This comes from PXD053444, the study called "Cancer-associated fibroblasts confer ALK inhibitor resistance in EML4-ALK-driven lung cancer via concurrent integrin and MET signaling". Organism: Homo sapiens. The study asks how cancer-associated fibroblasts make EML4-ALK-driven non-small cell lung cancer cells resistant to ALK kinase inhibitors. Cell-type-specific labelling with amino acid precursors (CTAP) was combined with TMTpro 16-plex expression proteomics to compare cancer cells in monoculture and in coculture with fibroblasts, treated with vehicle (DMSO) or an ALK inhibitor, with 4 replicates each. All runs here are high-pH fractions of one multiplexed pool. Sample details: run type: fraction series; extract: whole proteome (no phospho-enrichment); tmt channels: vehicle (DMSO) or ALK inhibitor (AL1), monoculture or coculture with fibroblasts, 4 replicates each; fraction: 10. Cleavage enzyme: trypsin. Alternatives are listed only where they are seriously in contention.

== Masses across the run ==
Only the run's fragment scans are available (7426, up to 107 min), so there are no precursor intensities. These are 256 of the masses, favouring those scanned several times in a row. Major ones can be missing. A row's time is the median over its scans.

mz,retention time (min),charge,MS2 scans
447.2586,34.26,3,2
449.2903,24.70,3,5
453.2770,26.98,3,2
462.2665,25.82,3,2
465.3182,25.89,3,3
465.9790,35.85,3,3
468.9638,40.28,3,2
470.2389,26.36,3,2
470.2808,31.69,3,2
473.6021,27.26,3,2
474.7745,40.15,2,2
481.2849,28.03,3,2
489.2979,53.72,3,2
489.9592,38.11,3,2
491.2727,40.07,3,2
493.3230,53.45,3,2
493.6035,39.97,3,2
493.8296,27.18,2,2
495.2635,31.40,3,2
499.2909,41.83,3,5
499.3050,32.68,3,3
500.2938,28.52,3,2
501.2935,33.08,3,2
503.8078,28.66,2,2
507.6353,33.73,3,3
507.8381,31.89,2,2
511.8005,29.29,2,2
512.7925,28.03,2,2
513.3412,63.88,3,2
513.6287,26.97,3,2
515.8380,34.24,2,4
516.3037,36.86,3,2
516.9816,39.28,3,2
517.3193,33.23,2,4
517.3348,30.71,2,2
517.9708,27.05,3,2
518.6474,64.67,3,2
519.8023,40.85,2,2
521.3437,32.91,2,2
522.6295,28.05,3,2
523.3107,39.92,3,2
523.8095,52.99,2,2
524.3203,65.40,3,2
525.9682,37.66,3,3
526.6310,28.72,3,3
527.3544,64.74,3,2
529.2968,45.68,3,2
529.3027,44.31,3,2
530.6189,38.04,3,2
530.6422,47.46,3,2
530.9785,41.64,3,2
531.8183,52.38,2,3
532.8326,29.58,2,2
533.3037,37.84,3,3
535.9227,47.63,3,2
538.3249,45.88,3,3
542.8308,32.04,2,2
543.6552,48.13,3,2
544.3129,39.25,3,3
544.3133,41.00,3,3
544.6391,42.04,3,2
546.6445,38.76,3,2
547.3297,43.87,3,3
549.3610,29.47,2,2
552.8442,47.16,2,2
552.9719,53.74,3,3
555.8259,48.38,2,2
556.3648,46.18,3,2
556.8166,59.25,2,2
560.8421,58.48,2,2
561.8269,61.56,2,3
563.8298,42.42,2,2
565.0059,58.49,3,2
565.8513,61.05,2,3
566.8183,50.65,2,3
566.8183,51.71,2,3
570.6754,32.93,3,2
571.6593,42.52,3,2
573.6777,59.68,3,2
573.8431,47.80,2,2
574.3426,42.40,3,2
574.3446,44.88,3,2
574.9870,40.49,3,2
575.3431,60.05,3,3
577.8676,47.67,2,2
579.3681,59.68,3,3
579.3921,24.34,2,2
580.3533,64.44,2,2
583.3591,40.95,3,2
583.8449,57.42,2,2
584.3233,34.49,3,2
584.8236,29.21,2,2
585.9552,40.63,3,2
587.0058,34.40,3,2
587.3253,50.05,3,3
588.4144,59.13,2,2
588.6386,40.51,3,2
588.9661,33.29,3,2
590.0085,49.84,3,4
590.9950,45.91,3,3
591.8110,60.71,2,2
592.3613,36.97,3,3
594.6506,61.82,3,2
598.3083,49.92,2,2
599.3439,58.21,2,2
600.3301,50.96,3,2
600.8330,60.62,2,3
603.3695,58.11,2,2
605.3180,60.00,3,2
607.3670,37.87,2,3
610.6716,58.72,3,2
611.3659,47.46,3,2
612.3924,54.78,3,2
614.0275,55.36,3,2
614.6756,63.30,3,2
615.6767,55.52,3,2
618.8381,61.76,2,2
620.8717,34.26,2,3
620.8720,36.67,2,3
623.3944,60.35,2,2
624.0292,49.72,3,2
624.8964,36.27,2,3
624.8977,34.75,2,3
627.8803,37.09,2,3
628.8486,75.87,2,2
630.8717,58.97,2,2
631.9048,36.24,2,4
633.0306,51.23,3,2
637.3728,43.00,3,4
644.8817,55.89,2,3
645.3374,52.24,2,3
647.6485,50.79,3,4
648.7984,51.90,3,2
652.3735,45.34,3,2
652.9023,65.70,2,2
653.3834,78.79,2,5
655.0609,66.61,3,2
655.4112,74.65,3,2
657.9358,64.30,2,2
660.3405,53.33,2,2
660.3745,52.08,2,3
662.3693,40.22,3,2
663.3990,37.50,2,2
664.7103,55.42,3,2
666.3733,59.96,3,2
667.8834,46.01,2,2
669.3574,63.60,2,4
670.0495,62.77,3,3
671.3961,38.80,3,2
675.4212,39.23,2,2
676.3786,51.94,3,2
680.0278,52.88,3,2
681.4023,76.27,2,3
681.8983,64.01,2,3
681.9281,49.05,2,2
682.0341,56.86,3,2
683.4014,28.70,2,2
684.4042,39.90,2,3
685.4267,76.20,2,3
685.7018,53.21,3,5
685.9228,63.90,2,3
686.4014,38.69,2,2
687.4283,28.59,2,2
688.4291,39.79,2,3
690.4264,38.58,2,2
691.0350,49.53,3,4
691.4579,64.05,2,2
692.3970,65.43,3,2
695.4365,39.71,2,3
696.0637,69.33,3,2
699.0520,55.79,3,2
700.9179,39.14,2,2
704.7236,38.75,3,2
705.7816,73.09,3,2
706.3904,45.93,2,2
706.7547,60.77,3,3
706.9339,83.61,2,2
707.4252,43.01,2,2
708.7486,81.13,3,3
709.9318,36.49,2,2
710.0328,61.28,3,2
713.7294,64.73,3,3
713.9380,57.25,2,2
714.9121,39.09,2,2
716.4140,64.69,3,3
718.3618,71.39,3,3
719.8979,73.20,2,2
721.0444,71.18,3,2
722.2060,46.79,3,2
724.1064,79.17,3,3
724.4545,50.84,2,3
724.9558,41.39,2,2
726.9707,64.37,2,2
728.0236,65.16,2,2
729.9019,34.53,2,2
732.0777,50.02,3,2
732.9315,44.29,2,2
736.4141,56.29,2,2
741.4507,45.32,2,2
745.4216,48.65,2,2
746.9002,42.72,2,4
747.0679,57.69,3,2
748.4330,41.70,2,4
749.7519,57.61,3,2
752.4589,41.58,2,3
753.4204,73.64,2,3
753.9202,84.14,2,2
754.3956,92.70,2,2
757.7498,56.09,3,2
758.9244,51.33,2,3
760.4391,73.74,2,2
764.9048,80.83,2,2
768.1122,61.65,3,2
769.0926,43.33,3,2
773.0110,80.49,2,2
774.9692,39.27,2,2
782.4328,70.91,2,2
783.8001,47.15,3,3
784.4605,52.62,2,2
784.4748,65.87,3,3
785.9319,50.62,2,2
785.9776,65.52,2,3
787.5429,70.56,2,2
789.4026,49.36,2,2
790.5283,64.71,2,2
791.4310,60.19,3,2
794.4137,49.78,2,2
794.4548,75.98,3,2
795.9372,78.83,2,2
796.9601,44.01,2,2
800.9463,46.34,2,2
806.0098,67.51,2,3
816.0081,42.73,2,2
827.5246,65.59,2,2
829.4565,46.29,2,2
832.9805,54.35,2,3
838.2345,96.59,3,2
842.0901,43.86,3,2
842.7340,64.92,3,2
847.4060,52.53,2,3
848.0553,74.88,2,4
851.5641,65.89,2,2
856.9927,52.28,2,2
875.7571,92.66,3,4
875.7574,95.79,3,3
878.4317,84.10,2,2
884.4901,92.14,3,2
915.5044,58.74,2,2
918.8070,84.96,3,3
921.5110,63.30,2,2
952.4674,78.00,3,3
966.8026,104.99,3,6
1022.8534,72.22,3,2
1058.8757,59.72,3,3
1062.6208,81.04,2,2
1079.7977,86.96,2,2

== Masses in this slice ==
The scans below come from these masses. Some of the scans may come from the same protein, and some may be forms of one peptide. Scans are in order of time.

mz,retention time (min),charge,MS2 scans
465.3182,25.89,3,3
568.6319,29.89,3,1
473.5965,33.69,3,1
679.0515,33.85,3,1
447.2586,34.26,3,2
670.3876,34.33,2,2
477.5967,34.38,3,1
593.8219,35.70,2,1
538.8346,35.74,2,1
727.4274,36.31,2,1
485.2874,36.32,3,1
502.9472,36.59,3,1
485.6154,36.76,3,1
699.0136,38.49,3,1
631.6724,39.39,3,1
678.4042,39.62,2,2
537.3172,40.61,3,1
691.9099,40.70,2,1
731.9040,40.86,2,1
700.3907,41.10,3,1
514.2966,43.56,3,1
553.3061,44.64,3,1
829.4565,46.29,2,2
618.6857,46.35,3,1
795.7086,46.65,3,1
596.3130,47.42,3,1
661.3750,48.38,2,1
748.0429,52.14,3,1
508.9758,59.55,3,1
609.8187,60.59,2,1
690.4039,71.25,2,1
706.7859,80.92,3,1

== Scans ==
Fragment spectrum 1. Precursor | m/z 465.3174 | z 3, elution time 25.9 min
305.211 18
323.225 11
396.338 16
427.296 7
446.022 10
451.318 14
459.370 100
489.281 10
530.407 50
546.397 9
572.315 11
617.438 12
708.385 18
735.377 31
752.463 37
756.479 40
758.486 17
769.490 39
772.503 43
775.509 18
Identified fragments: -
Top hit: unknown

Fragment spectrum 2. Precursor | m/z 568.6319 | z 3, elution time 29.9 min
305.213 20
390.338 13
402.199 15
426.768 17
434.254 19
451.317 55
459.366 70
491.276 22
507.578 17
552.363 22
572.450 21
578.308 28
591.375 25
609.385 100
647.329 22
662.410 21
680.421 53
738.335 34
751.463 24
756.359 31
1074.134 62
Identified fragments:
451.317 y1 +K[TMTpro]
552.363 y2 +T
609.385 y3 +G
680.421 y4 +A
751.463 y5 +A
491.276 b2 +[TMTpro]-AD
578.308 b3 +S
738.335 b4 +C[Carbamidomethyl]
591.375 y3-H2O
662.410 y4-H2O
305.213 tag ion
Top hit: [TMTpro]-ADSC[Carbamidomethyl]SQAAGTK[TMTpro] (confident)

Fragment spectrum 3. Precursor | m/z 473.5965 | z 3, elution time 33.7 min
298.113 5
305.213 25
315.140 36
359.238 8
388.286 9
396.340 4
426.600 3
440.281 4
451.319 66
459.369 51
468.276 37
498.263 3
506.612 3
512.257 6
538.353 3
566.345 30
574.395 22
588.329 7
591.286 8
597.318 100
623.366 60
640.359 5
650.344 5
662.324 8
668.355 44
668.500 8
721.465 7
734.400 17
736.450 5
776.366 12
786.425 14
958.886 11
Identified fragments:
451.319 y1 +K[TMTpro]
566.345 y2 +D
623.366 y3 +G
468.276 b1 +[TMTpro]-Y
597.318 b2 +E
668.355 b3 +A
734.400 y4-NH3
650.344 b3-H2O
440.281 a1
640.359 a3
305.213 tag ion
Top hit: [TMTpro]-YEAQGDK[TMTpro] (confident)

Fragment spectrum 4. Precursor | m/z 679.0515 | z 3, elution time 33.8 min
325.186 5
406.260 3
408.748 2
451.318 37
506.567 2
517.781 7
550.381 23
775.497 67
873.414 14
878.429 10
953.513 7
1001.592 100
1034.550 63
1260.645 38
Identified fragments:
451.318 y1 +K[TMTpro]
550.381 y2 +V
775.497 y4 +PQ
1001.592 y6 +PE
1034.550 b7
517.781 b7^2
1260.645 b9 +PE
325.186 PQV internal
Top hit: [TMTpro]-NRSSAVDPEPQVK[TMTpro] (fairly confident)

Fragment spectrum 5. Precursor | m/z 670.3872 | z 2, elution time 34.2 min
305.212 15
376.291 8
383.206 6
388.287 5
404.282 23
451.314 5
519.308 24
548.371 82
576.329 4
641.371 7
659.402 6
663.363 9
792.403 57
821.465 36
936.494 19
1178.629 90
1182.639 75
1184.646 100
Identified fragments:
451.314 y1 +K[TMTpro]
548.371 y2 +P
821.465 y5 +GSE
936.494 y6 +D
404.282 b1 +[TMTpro]-V
519.308 b2 +D
576.329 b3 +G
663.363 b4 +S
792.403 b5 +E
659.402 y3-H2O
376.291 a1
305.212 tag ion
Top hit: [TMTpro]-VDGSEPK[TMTpro] (confident)

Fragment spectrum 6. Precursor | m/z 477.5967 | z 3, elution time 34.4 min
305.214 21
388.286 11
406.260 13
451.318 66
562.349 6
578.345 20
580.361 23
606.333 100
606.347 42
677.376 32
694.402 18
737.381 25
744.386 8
Identified fragments:
451.318 y1 +K[TMTpro]
580.361 y2 +E
694.402 y3 +N
406.260 b1 +[TMTpro]-T
737.381 b4 +AEM
562.349 y2-H2O
677.376 y3-NH3
578.345 a3
305.214 tag ion
Top hit: [TMTpro]-TAEMNEK[TMTpro] (confident)

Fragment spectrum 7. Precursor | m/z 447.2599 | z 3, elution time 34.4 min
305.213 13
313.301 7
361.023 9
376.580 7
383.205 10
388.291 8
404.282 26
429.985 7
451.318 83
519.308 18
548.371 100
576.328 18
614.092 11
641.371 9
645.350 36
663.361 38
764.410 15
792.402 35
Same neutral mass as scan 5, at another charge and at about the same time. The peaks in common include that scan's b1, b2, b3, b4, b5, y1 and y2.
Identified fragments:
451.318 y1 +K[TMTpro]
548.371 y2 +P
404.282 b1 +[TMTpro]-V
519.308 b2 +D
576.328 b3 +G
663.361 b4 +S
792.402 b5 +E
645.350 b4-H2O
764.410 a5
305.213 tag ion
Top hit: [TMTpro]-VDGSEPK[TMTpro] (confident)

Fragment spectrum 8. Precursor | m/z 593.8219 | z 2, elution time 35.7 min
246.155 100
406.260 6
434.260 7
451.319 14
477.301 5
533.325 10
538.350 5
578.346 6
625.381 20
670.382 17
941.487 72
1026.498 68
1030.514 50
Identified fragments:
246.155 y2 +AR
406.260 b1 +[TMTpro]-T
477.301 b2 +A
578.346 b3 +T
941.487 b6 +FTD
Top hit: [TMTpro]-TATFTDAR (fairly confident)

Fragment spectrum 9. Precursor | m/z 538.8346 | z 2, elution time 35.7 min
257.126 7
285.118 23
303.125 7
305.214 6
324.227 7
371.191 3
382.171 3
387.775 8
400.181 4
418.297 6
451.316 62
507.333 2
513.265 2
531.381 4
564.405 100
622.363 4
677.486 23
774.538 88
Identified fragments:
451.316 y1 +K[TMTpro]
564.405 y2 +L
677.486 y3 +I
774.538 y4 +P
387.775 y4^2
303.125 b4
400.181 b5 +P
513.265 b6 +I
285.118 b4-H2O
382.171 b5-H2O
324.227 PIL internal
305.214 tag ion
Top hit: SGSAPILK[TMTpro] (confident)

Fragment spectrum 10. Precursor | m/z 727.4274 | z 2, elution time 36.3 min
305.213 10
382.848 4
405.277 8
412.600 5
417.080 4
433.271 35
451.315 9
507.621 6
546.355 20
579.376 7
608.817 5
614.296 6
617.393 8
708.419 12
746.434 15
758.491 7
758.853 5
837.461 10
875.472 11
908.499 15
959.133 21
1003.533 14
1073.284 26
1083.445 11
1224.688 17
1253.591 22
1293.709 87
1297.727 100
Identified fragments:
451.315 y1 +K[TMTpro]
579.376 y2 +Q
708.419 y3 +E
837.461 y4 +E
908.499 y5 +A
433.271 b1 +[TMTpro]-Q
546.355 b2 +L
617.393 b3 +A
746.434 b4 +E
875.472 b5 +E
1003.533 b6 +Q
405.277 a1
305.213 tag ion
Top hit: [TMTpro]-QLAEEQK[TMTpro] (leaning); else [TMTpro]-QLAEEAGK[TMTpro] (doubtful)

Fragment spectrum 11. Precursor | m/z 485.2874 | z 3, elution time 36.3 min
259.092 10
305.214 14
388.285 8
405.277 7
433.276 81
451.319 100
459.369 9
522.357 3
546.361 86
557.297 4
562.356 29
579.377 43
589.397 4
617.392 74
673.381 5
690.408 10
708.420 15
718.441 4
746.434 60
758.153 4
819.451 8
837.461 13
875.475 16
Identified fragments:
451.319 y1 +K[TMTpro]
579.377 y2 +Q
708.420 y3 +E
837.461 y4 +E
433.276 b1 +[TMTpro]-Q
546.361 b2 +L
617.392 b3 +A
746.434 b4 +E
875.475 b5 +E
690.408 y3-H2O
819.451 y4-H2O
405.277 a1
589.397 a3
718.441 a4
259.092 EE internal
305.214 tag ion
Top hit: [TMTpro]-QLAEEQK[TMTpro] (fairly confident); else [TMTpro]-LQAEEQK[TMTpro] (doubtful)

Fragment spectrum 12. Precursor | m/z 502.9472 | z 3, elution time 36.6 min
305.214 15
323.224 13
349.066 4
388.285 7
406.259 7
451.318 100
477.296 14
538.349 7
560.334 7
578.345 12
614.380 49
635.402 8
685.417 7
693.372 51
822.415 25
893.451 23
Identified fragments:
451.318 y1 +K[TMTpro]
614.380 y2 +Y
685.417 y3 +A
406.259 b1 +[TMTpro]-T
477.296 b2 +A
578.345 b3 +T
693.372 b4 +D
822.415 b5 +E
893.451 b6 +A
560.334 b3-H2O
305.214 tag ion
Top hit: [TMTpro]-TATDEAYK[TMTpro] (confident)

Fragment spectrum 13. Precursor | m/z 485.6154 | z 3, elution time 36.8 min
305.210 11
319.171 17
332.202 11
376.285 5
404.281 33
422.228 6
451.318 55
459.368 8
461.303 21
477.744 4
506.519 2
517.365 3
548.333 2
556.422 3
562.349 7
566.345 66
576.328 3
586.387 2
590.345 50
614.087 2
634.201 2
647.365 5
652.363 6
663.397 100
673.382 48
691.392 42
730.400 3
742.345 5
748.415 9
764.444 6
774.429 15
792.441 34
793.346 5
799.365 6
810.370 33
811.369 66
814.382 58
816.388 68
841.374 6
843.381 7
Identified fragments:
451.318 y1 +K[TMTpro]
566.345 y2 +D
663.397 y3 +P
332.202 y3^2
764.444 y4 +T
404.281 b1 +[TMTpro]-V
461.303 b2 +G
590.345 b3 +E
691.392 b4 +T
792.441 b5 +T
548.333 y2-H2O
673.382 b4-H2O
774.429 b5-H2O
376.285 a1
562.349 a3
Top hit: [TMTpro]-VGETTPDK[TMTpro] (confident)

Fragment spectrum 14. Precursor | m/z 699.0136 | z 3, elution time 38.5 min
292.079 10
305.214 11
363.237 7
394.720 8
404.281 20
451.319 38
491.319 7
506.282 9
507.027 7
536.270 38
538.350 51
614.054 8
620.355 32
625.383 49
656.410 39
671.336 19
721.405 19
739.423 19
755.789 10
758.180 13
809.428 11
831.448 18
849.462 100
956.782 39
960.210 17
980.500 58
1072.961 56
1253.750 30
Identified fragments:
451.319 y1 +K[TMTpro]
538.350 y2 +S
625.383 y3 +S
739.423 y4 +N
404.281 b1 +[TMTpro]-V
491.319 b2 +S
620.355 b3 +E
721.405 b4 +T
849.462 b5 +Q
980.500 b6 +M
809.428 y5-NH3
831.448 b5-H2O
292.079 MC[Carbamidomethyl] internal
305.214 tag ion
Top hit: [TMTpro]-VSETQMC[Carbamidomethyl]ESNSSK[TMTpro] (confident)

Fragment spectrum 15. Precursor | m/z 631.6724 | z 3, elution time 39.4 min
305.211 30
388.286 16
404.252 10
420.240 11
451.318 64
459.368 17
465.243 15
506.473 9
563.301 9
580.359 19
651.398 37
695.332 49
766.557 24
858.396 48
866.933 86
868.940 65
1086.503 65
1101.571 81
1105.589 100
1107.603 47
Identified fragments:
451.318 y1 +K[TMTpro]
580.359 y2 +E
651.398 y3 +A
404.252 y4^2 +R
465.243 b1 +[TMTpro]-C[Carbamidomethyl]
695.332 b3 +TE
858.396 b4 +Y
1086.503 b6 +LD
305.211 tag ion
Top hit: [TMTpro]-C[Carbamidomethyl]TEYLDRAEK[TMTpro] (confident)

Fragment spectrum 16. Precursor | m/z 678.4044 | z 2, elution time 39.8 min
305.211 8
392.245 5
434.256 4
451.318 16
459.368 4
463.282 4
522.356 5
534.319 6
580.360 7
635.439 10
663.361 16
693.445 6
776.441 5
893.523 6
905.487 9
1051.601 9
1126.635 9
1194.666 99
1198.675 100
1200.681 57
Identified fragments:
451.318 y1 +K[TMTpro]
580.360 y2 +E
693.445 y3 +L
893.523 y5 +AE
392.245 b1 +[TMTpro]-S
463.282 b2 +A
534.319 b3 +A
663.361 b4 +E
776.441 b5 +L
905.487 b6 +E
305.211 tag ion
Top hit: [TMTpro]-SAAELEK[TMTpro] (confident)

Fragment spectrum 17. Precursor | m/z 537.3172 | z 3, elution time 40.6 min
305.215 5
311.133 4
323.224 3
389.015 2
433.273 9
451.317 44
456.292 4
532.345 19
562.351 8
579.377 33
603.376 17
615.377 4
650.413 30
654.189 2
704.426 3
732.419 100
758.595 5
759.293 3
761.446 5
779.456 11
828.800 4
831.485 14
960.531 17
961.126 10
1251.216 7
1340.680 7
Identified fragments:
451.317 y1 +K[TMTpro]
579.377 y2 +Q
650.413 y3 +A
779.456 y4 +E
433.273 b1 +[TMTpro]-Q
532.345 b2 +V
603.376 b3 +A
732.419 b4 +E
831.485 b5 +V
960.531 b6 +E
562.351 y2-NH3
761.446 y4-H2O
704.426 a4
305.215 tag ion
Top hit: [TMTpro]-QVAEVEAQK[TMTpro] (confident)

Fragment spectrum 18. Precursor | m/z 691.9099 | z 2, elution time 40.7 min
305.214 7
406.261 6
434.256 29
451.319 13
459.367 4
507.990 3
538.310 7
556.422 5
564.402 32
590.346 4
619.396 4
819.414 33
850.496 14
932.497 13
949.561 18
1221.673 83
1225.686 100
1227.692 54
Identified fragments:
451.319 y1 +K[TMTpro]
564.402 y2 +L
850.496 y5 +GND
949.561 y6 +V
434.256 b1 +[TMTpro]-E
590.346 b3 +VG
819.414 b5 +ND
932.497 b6 +L
406.261 a1
305.214 tag ion
Top hit: [TMTpro]-EVGNDLK[TMTpro] (confident)

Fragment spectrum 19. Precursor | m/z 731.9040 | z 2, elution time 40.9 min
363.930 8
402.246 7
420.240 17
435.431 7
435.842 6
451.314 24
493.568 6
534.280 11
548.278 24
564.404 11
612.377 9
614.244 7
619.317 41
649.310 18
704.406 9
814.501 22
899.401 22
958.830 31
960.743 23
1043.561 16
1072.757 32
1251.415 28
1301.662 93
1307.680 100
Identified fragments:
451.314 y1 +K[TMTpro]
564.404 y2 +I
814.501 y4 +SY
1043.561 y6 +ND
420.240 b1 +[TMTpro]-D
534.280 b2 +N
649.310 b3 +D
899.401 b5 +SY
Top hit: [TMTpro]-DNDSYIK[TMTpro] (confident)

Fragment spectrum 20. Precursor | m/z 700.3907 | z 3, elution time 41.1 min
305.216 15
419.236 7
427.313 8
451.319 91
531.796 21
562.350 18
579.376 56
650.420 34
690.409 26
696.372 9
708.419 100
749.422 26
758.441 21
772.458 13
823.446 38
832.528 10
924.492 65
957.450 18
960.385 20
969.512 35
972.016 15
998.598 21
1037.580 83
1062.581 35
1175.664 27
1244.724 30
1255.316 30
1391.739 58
Identified fragments:
451.319 y1 +K[TMTpro]
579.376 y2 +Q
708.419 y3 +E
823.446 y4 +D
924.492 y5 +T
1037.580 y6 +I
1062.581 b7
531.796 b7^2
1175.664 b8 +I
1391.739 b10 +TD
696.372 b10^2
562.350 y2-NH3
690.409 y3-H2O
772.458 b4-NH3
Top hit: [TMTpro]-QRSLASDITDEQK[TMTpro] (confident)

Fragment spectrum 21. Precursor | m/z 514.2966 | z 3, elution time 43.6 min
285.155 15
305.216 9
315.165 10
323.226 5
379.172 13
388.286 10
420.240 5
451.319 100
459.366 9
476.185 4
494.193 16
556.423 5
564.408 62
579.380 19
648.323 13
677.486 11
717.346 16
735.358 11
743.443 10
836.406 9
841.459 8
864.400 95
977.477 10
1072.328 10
Identified fragments:
451.319 y1 +K[TMTpro]
564.408 y2 +L
677.486 y3 +I
420.240 b1 +[TMTpro]-D
648.323 b4 +NGG
735.358 b5 +S
864.400 b6 +E
977.477 b7 +I
717.346 b5-H2O
836.406 a6
305.216 tag ion
Top hit: [TMTpro]-DNGGSEILK[TMTpro] (confident)

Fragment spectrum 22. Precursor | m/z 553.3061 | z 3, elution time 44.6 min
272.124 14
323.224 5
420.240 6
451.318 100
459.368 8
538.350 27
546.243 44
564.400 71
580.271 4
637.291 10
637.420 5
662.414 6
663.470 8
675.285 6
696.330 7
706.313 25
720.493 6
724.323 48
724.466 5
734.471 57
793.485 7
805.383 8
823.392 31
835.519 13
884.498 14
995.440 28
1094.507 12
Identified fragments:
451.318 y1 +K[TMTpro]
564.400 y2 +I
663.470 y3 +V
720.493 y4 +G
835.519 y5 +D
420.240 b1 +[TMTpro]-D
580.271 b2 +C[Carbamidomethyl]
637.291 b3 +G
724.323 b4 +S
823.392 b5 +V
995.440 b7 +DG
1094.507 b8 +V
706.313 b4-H2O
805.383 b5-H2O
696.330 a4
272.124 VDG internal
Top hit: [TMTpro]-DC[Carbamidomethyl]GSVDGVIK[TMTpro] (confident)

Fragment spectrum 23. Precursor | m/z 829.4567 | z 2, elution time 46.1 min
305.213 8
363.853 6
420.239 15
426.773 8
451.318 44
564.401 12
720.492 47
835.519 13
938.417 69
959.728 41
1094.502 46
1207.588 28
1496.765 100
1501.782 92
Same neutral mass as scan 22, in a different charge state, but 2 min later. Recurring here: scan 22's b1, b8, y1, y2, y4 and y5.
Identified fragments:
451.318 y1 +K[TMTpro]
564.401 y2 +I
720.492 y4 +GV
835.519 y5 +D
420.239 b1 +[TMTpro]-D
938.417 b6
1094.502 b8 +GV
1207.588 b9 +I
305.213 tag ion
Top hit: [TMTpro]-DC[Carbamidomethyl]GSVDGVIK[TMTpro] (confident)

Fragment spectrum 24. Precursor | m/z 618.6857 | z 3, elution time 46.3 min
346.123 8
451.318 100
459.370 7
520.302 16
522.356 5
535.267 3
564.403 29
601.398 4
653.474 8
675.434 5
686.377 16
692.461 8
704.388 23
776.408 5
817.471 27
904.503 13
Identified fragments:
451.318 y1 +K[TMTpro]
564.403 y2 +I
692.461 y3 +Q
520.302 b2 +[TMTpro]-NT
704.388 b4 +PS
817.471 b5 +I
904.503 b6 +S
675.434 y3-NH3
686.377 b4-H2O
346.123 SEE internal
Top hit: [TMTpro]-NTPSISEEQIK[TMTpro] (confident)

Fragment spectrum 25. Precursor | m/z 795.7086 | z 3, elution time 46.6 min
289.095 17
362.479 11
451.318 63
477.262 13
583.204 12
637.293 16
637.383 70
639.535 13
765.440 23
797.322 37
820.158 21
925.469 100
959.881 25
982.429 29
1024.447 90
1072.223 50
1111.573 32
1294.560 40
Identified fragments:
451.318 y1 +K[TMTpro]
637.383 y3 +GE
765.440 y4 +Q
925.469 y5 +C[Carbamidomethyl]
1111.573 y7 +SV
477.262 b2 +[TMTpro]-GD
637.293 b3 +C[Carbamidomethyl]
797.322 b4 +C[Carbamidomethyl]
1024.447 b6 +IN
289.095 C[Carbamidomethyl]Q internal
Top hit: [TMTpro]-GDC[Carbamidomethyl]C[Carbamidomethyl]INYSSVC[Carbamidomethyl]QGEK[TMTpro] (confident)

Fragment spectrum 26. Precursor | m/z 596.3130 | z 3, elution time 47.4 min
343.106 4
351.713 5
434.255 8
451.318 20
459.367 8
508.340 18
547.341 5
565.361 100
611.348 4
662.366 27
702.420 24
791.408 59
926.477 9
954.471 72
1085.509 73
Identified fragments:
451.318 y1 +K[TMTpro]
508.340 y2 +G
565.361 y3 +G
702.420 y4 +H
351.713 y4^2
434.255 b1 +[TMTpro]-E
547.341 b2 +L
662.366 b3 +D
791.408 b4 +E
954.471 b5 +Y
1085.509 b6 +M
926.477 a5
Top hit: [TMTpro]-ELDEYMHGGK[TMTpro] (confident)

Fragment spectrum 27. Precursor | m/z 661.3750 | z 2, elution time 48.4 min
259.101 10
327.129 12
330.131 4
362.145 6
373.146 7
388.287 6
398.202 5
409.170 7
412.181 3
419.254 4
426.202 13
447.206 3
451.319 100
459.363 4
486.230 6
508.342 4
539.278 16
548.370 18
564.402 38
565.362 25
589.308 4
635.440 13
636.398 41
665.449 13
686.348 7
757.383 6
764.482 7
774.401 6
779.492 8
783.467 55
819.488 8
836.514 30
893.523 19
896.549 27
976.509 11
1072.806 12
Identified fragments:
451.319 y1 +K[TMTpro]
565.362 y2 +N
636.398 y3 +A
783.467 y4 +F
896.549 y5 +L
327.129 b3 +NDP
426.202 b4 +V
539.278 b5 +L
686.348 b6 +F
757.383 b7 +A
409.170 b4-NH3
398.202 a4
Top hit: NDPVLFANK[TMTpro] (confident)

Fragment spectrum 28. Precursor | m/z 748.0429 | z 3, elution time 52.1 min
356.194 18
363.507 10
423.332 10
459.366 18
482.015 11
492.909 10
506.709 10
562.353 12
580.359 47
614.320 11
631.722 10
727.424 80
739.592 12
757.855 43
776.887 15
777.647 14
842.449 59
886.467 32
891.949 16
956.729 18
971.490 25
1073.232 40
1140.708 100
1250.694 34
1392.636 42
Identified fragments:
580.359 y2 +EK[TMTpro]
727.424 y3 +F
842.449 y4 +D
971.490 y5 +E
886.467 b4
562.353 y2-H2O
Top hit: [TMTpro]-RYFDENAAEDFEK[TMTpro] (confident)

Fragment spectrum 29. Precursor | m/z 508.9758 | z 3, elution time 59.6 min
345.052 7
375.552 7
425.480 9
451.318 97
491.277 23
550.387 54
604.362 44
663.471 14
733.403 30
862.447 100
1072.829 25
Identified fragments:
451.318 y1 +K[TMTpro]
550.387 y2 +V
663.471 y3 +L
491.277 b2 +[TMTpro]-DA
604.362 b3 +I
733.403 b4 +E
862.447 b5 +E
Top hit: [TMTpro]-DAIEELVK[TMTpro] (confident)

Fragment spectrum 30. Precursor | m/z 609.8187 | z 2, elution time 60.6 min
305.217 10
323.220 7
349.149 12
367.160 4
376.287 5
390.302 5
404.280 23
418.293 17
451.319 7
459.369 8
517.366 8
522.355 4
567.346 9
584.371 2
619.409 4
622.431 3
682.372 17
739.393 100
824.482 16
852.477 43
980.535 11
Identified fragments:
367.160 y3 +QGY
404.280 b1 +[TMTpro]-V
567.346 b2 +Y
682.372 b3 +N[Deamidated]
739.393 b4 +G
852.477 b5 +L
980.535 b6 +Q
349.149 y3-H2O
376.287 a1
824.482 a5
Top hit: [TMTpro]-VYN[Deamidated]GLQGY (confident)

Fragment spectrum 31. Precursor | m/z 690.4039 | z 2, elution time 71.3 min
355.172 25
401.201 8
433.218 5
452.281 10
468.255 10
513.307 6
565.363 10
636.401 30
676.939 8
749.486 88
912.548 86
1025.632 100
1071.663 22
Identified fragments:
355.172 y4
468.255 y5 +L
452.281 b1 +[TMTpro]-F
565.363 b2 +L
636.401 b3 +A
749.486 b4 +L
912.548 b5 +Y
1025.632 b6 +L
Top hit: [TMTpro]-FLALYLHGAA (confident)

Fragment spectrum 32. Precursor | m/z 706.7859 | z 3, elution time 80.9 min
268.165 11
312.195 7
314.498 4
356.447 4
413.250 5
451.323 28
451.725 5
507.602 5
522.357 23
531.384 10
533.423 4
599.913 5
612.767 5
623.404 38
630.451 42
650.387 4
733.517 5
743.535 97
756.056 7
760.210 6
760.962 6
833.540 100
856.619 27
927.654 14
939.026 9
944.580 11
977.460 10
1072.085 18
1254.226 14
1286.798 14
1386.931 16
Identified fragments:
451.323 y1 +K[TMTpro]
522.357 y2 +A
623.404 y3 +T
833.540 y5 +PL
531.384 b2 +[TMTpro]-LL
630.451 b3 +V
743.535 b4 +I
856.619 b5 +L
927.654 b6 +A
944.580 y6-NH3
Top hit: [TMTpro]-LLVILATEQPLTAK[TMTpro] (confident)

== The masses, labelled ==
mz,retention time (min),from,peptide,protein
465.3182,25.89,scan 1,no label,-
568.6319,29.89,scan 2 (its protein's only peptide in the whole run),[TMTpro]-ADSC[Carbamidomethyl]SQAAGTK[TMTpro],SCAF1 (rests on one peptide)
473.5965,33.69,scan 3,[TMTpro]-YEAQGDK[TMTpro],VPS4B
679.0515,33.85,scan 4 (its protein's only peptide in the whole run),[TMTpro]-NRSSAVDPEPQVK[TMTpro],HP1BP3 (rests on one peptide)
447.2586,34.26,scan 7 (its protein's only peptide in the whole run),[TMTpro]-VDGSEPK[TMTpro],KARS1 (rests on one peptide)
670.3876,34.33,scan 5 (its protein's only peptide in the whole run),[TMTpro]-VDGSEPK[TMTpro],KARS1 (rests on one peptide)
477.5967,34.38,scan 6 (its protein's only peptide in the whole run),[TMTpro]-TAEMNEK[TMTpro],SMARCA5 (rests on one peptide)
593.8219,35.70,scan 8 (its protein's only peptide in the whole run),[TMTpro]-TATFTDAR,ABCC4 (rests on one peptide)
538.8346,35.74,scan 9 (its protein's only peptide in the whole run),SGSAPILK[TMTpro],NIBAN2 (rests on one peptide)
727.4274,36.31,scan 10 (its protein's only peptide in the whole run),[TMTpro]-QLAEEQK[TMTpro] (uncertain),"GADD45GIP1, if the peptide is right (rests on one peptide)"
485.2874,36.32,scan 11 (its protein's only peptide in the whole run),[TMTpro]-QLAEEQK[TMTpro],GADD45GIP1 (rests on one peptide)
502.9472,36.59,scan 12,[TMTpro]-TATDEAYK[TMTpro],SPTAN1
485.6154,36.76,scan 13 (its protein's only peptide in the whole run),[TMTpro]-VGETTPDK[TMTpro],NDUFV2 (rests on one peptide)
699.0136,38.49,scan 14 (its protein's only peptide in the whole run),[TMTpro]-VSETQMC[Carbamidomethyl]ESNSSK[TMTpro],GPATCH8 (rests on one peptide)
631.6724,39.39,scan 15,[TMTpro]-C[Carbamidomethyl]TEYLDRAEK[TMTpro],VPS4B
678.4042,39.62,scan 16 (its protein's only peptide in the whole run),[TMTpro]-SAAELEK[TMTpro],MPHOSPH8 (rests on one peptide)
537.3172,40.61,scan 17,[TMTpro]-QVAEVEAQK[TMTpro],GOLGA4
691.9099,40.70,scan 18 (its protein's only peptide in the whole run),[TMTpro]-EVGNDLK[TMTpro],RINT1 (rests on one peptide)
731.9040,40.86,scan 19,[TMTpro]-DNDSYIK[TMTpro],USP16
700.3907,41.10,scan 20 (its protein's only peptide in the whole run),[TMTpro]-QRSLASDITDEQK[TMTpro],NQO2 (rests on one peptide)
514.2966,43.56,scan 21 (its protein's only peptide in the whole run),[TMTpro]-DNGGSEILK[TMTpro],FNDC3B (rests on one peptide)
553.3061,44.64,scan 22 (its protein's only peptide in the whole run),[TMTpro]-DC[Carbamidomethyl]GSVDGVIK[TMTpro],NPC2 (rests on one peptide)
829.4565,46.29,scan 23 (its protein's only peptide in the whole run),[TMTpro]-DC[Carbamidomethyl]GSVDGVIK[TMTpro],NPC2 (rests on one peptide)
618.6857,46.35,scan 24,[TMTpro]-NTPSISEEQIK[TMTpro],PHAX
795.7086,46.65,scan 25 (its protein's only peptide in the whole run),[TMTpro]-GDC[Carbamidomethyl]C[Carbamidomethyl]INYSSVC[Carbamidomethyl]QGEK[TMTpro],ENPP1 (rests on one peptide)
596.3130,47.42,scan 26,[TMTpro]-ELDEYMHGGK[TMTpro],PHAX
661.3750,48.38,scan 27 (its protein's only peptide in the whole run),NDPVLFANK[TMTpro],LPCAT2 (rests on one peptide)
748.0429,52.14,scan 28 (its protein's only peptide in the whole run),[TMTpro]-RYFDENAAEDFEK[TMTpro],USP15 (rests on one peptide)
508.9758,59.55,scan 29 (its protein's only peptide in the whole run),[TMTpro]-DAIEELVK[TMTpro],MRE11 (rests on one peptide)
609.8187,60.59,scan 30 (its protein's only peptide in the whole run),[TMTpro]-VYN[Deamidated]GLQGY,DNAJB11 (rests on one peptide)
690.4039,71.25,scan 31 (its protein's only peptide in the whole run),[TMTpro]-FLALYLHGAA,MRPL37 (rests on one peptide)
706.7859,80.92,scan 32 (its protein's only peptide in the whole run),[TMTpro]-LLVILATEQPLTAK[TMTpro],SIL1 (rests on one peptide)

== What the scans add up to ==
- Scans 3 and 15: 2 peptides of Vacuolar protein sorting-associated protein 4B (VPS4B, O75351). These scans cover residues 47-53 and 62-71 of its 444 residues.
- Scans 24 and 26: 2 peptides of Phosphorylated adapter RNA export protein (PHAX, Q9H814). These scans cover residues 174-183 and 295-305 of its 394 residues.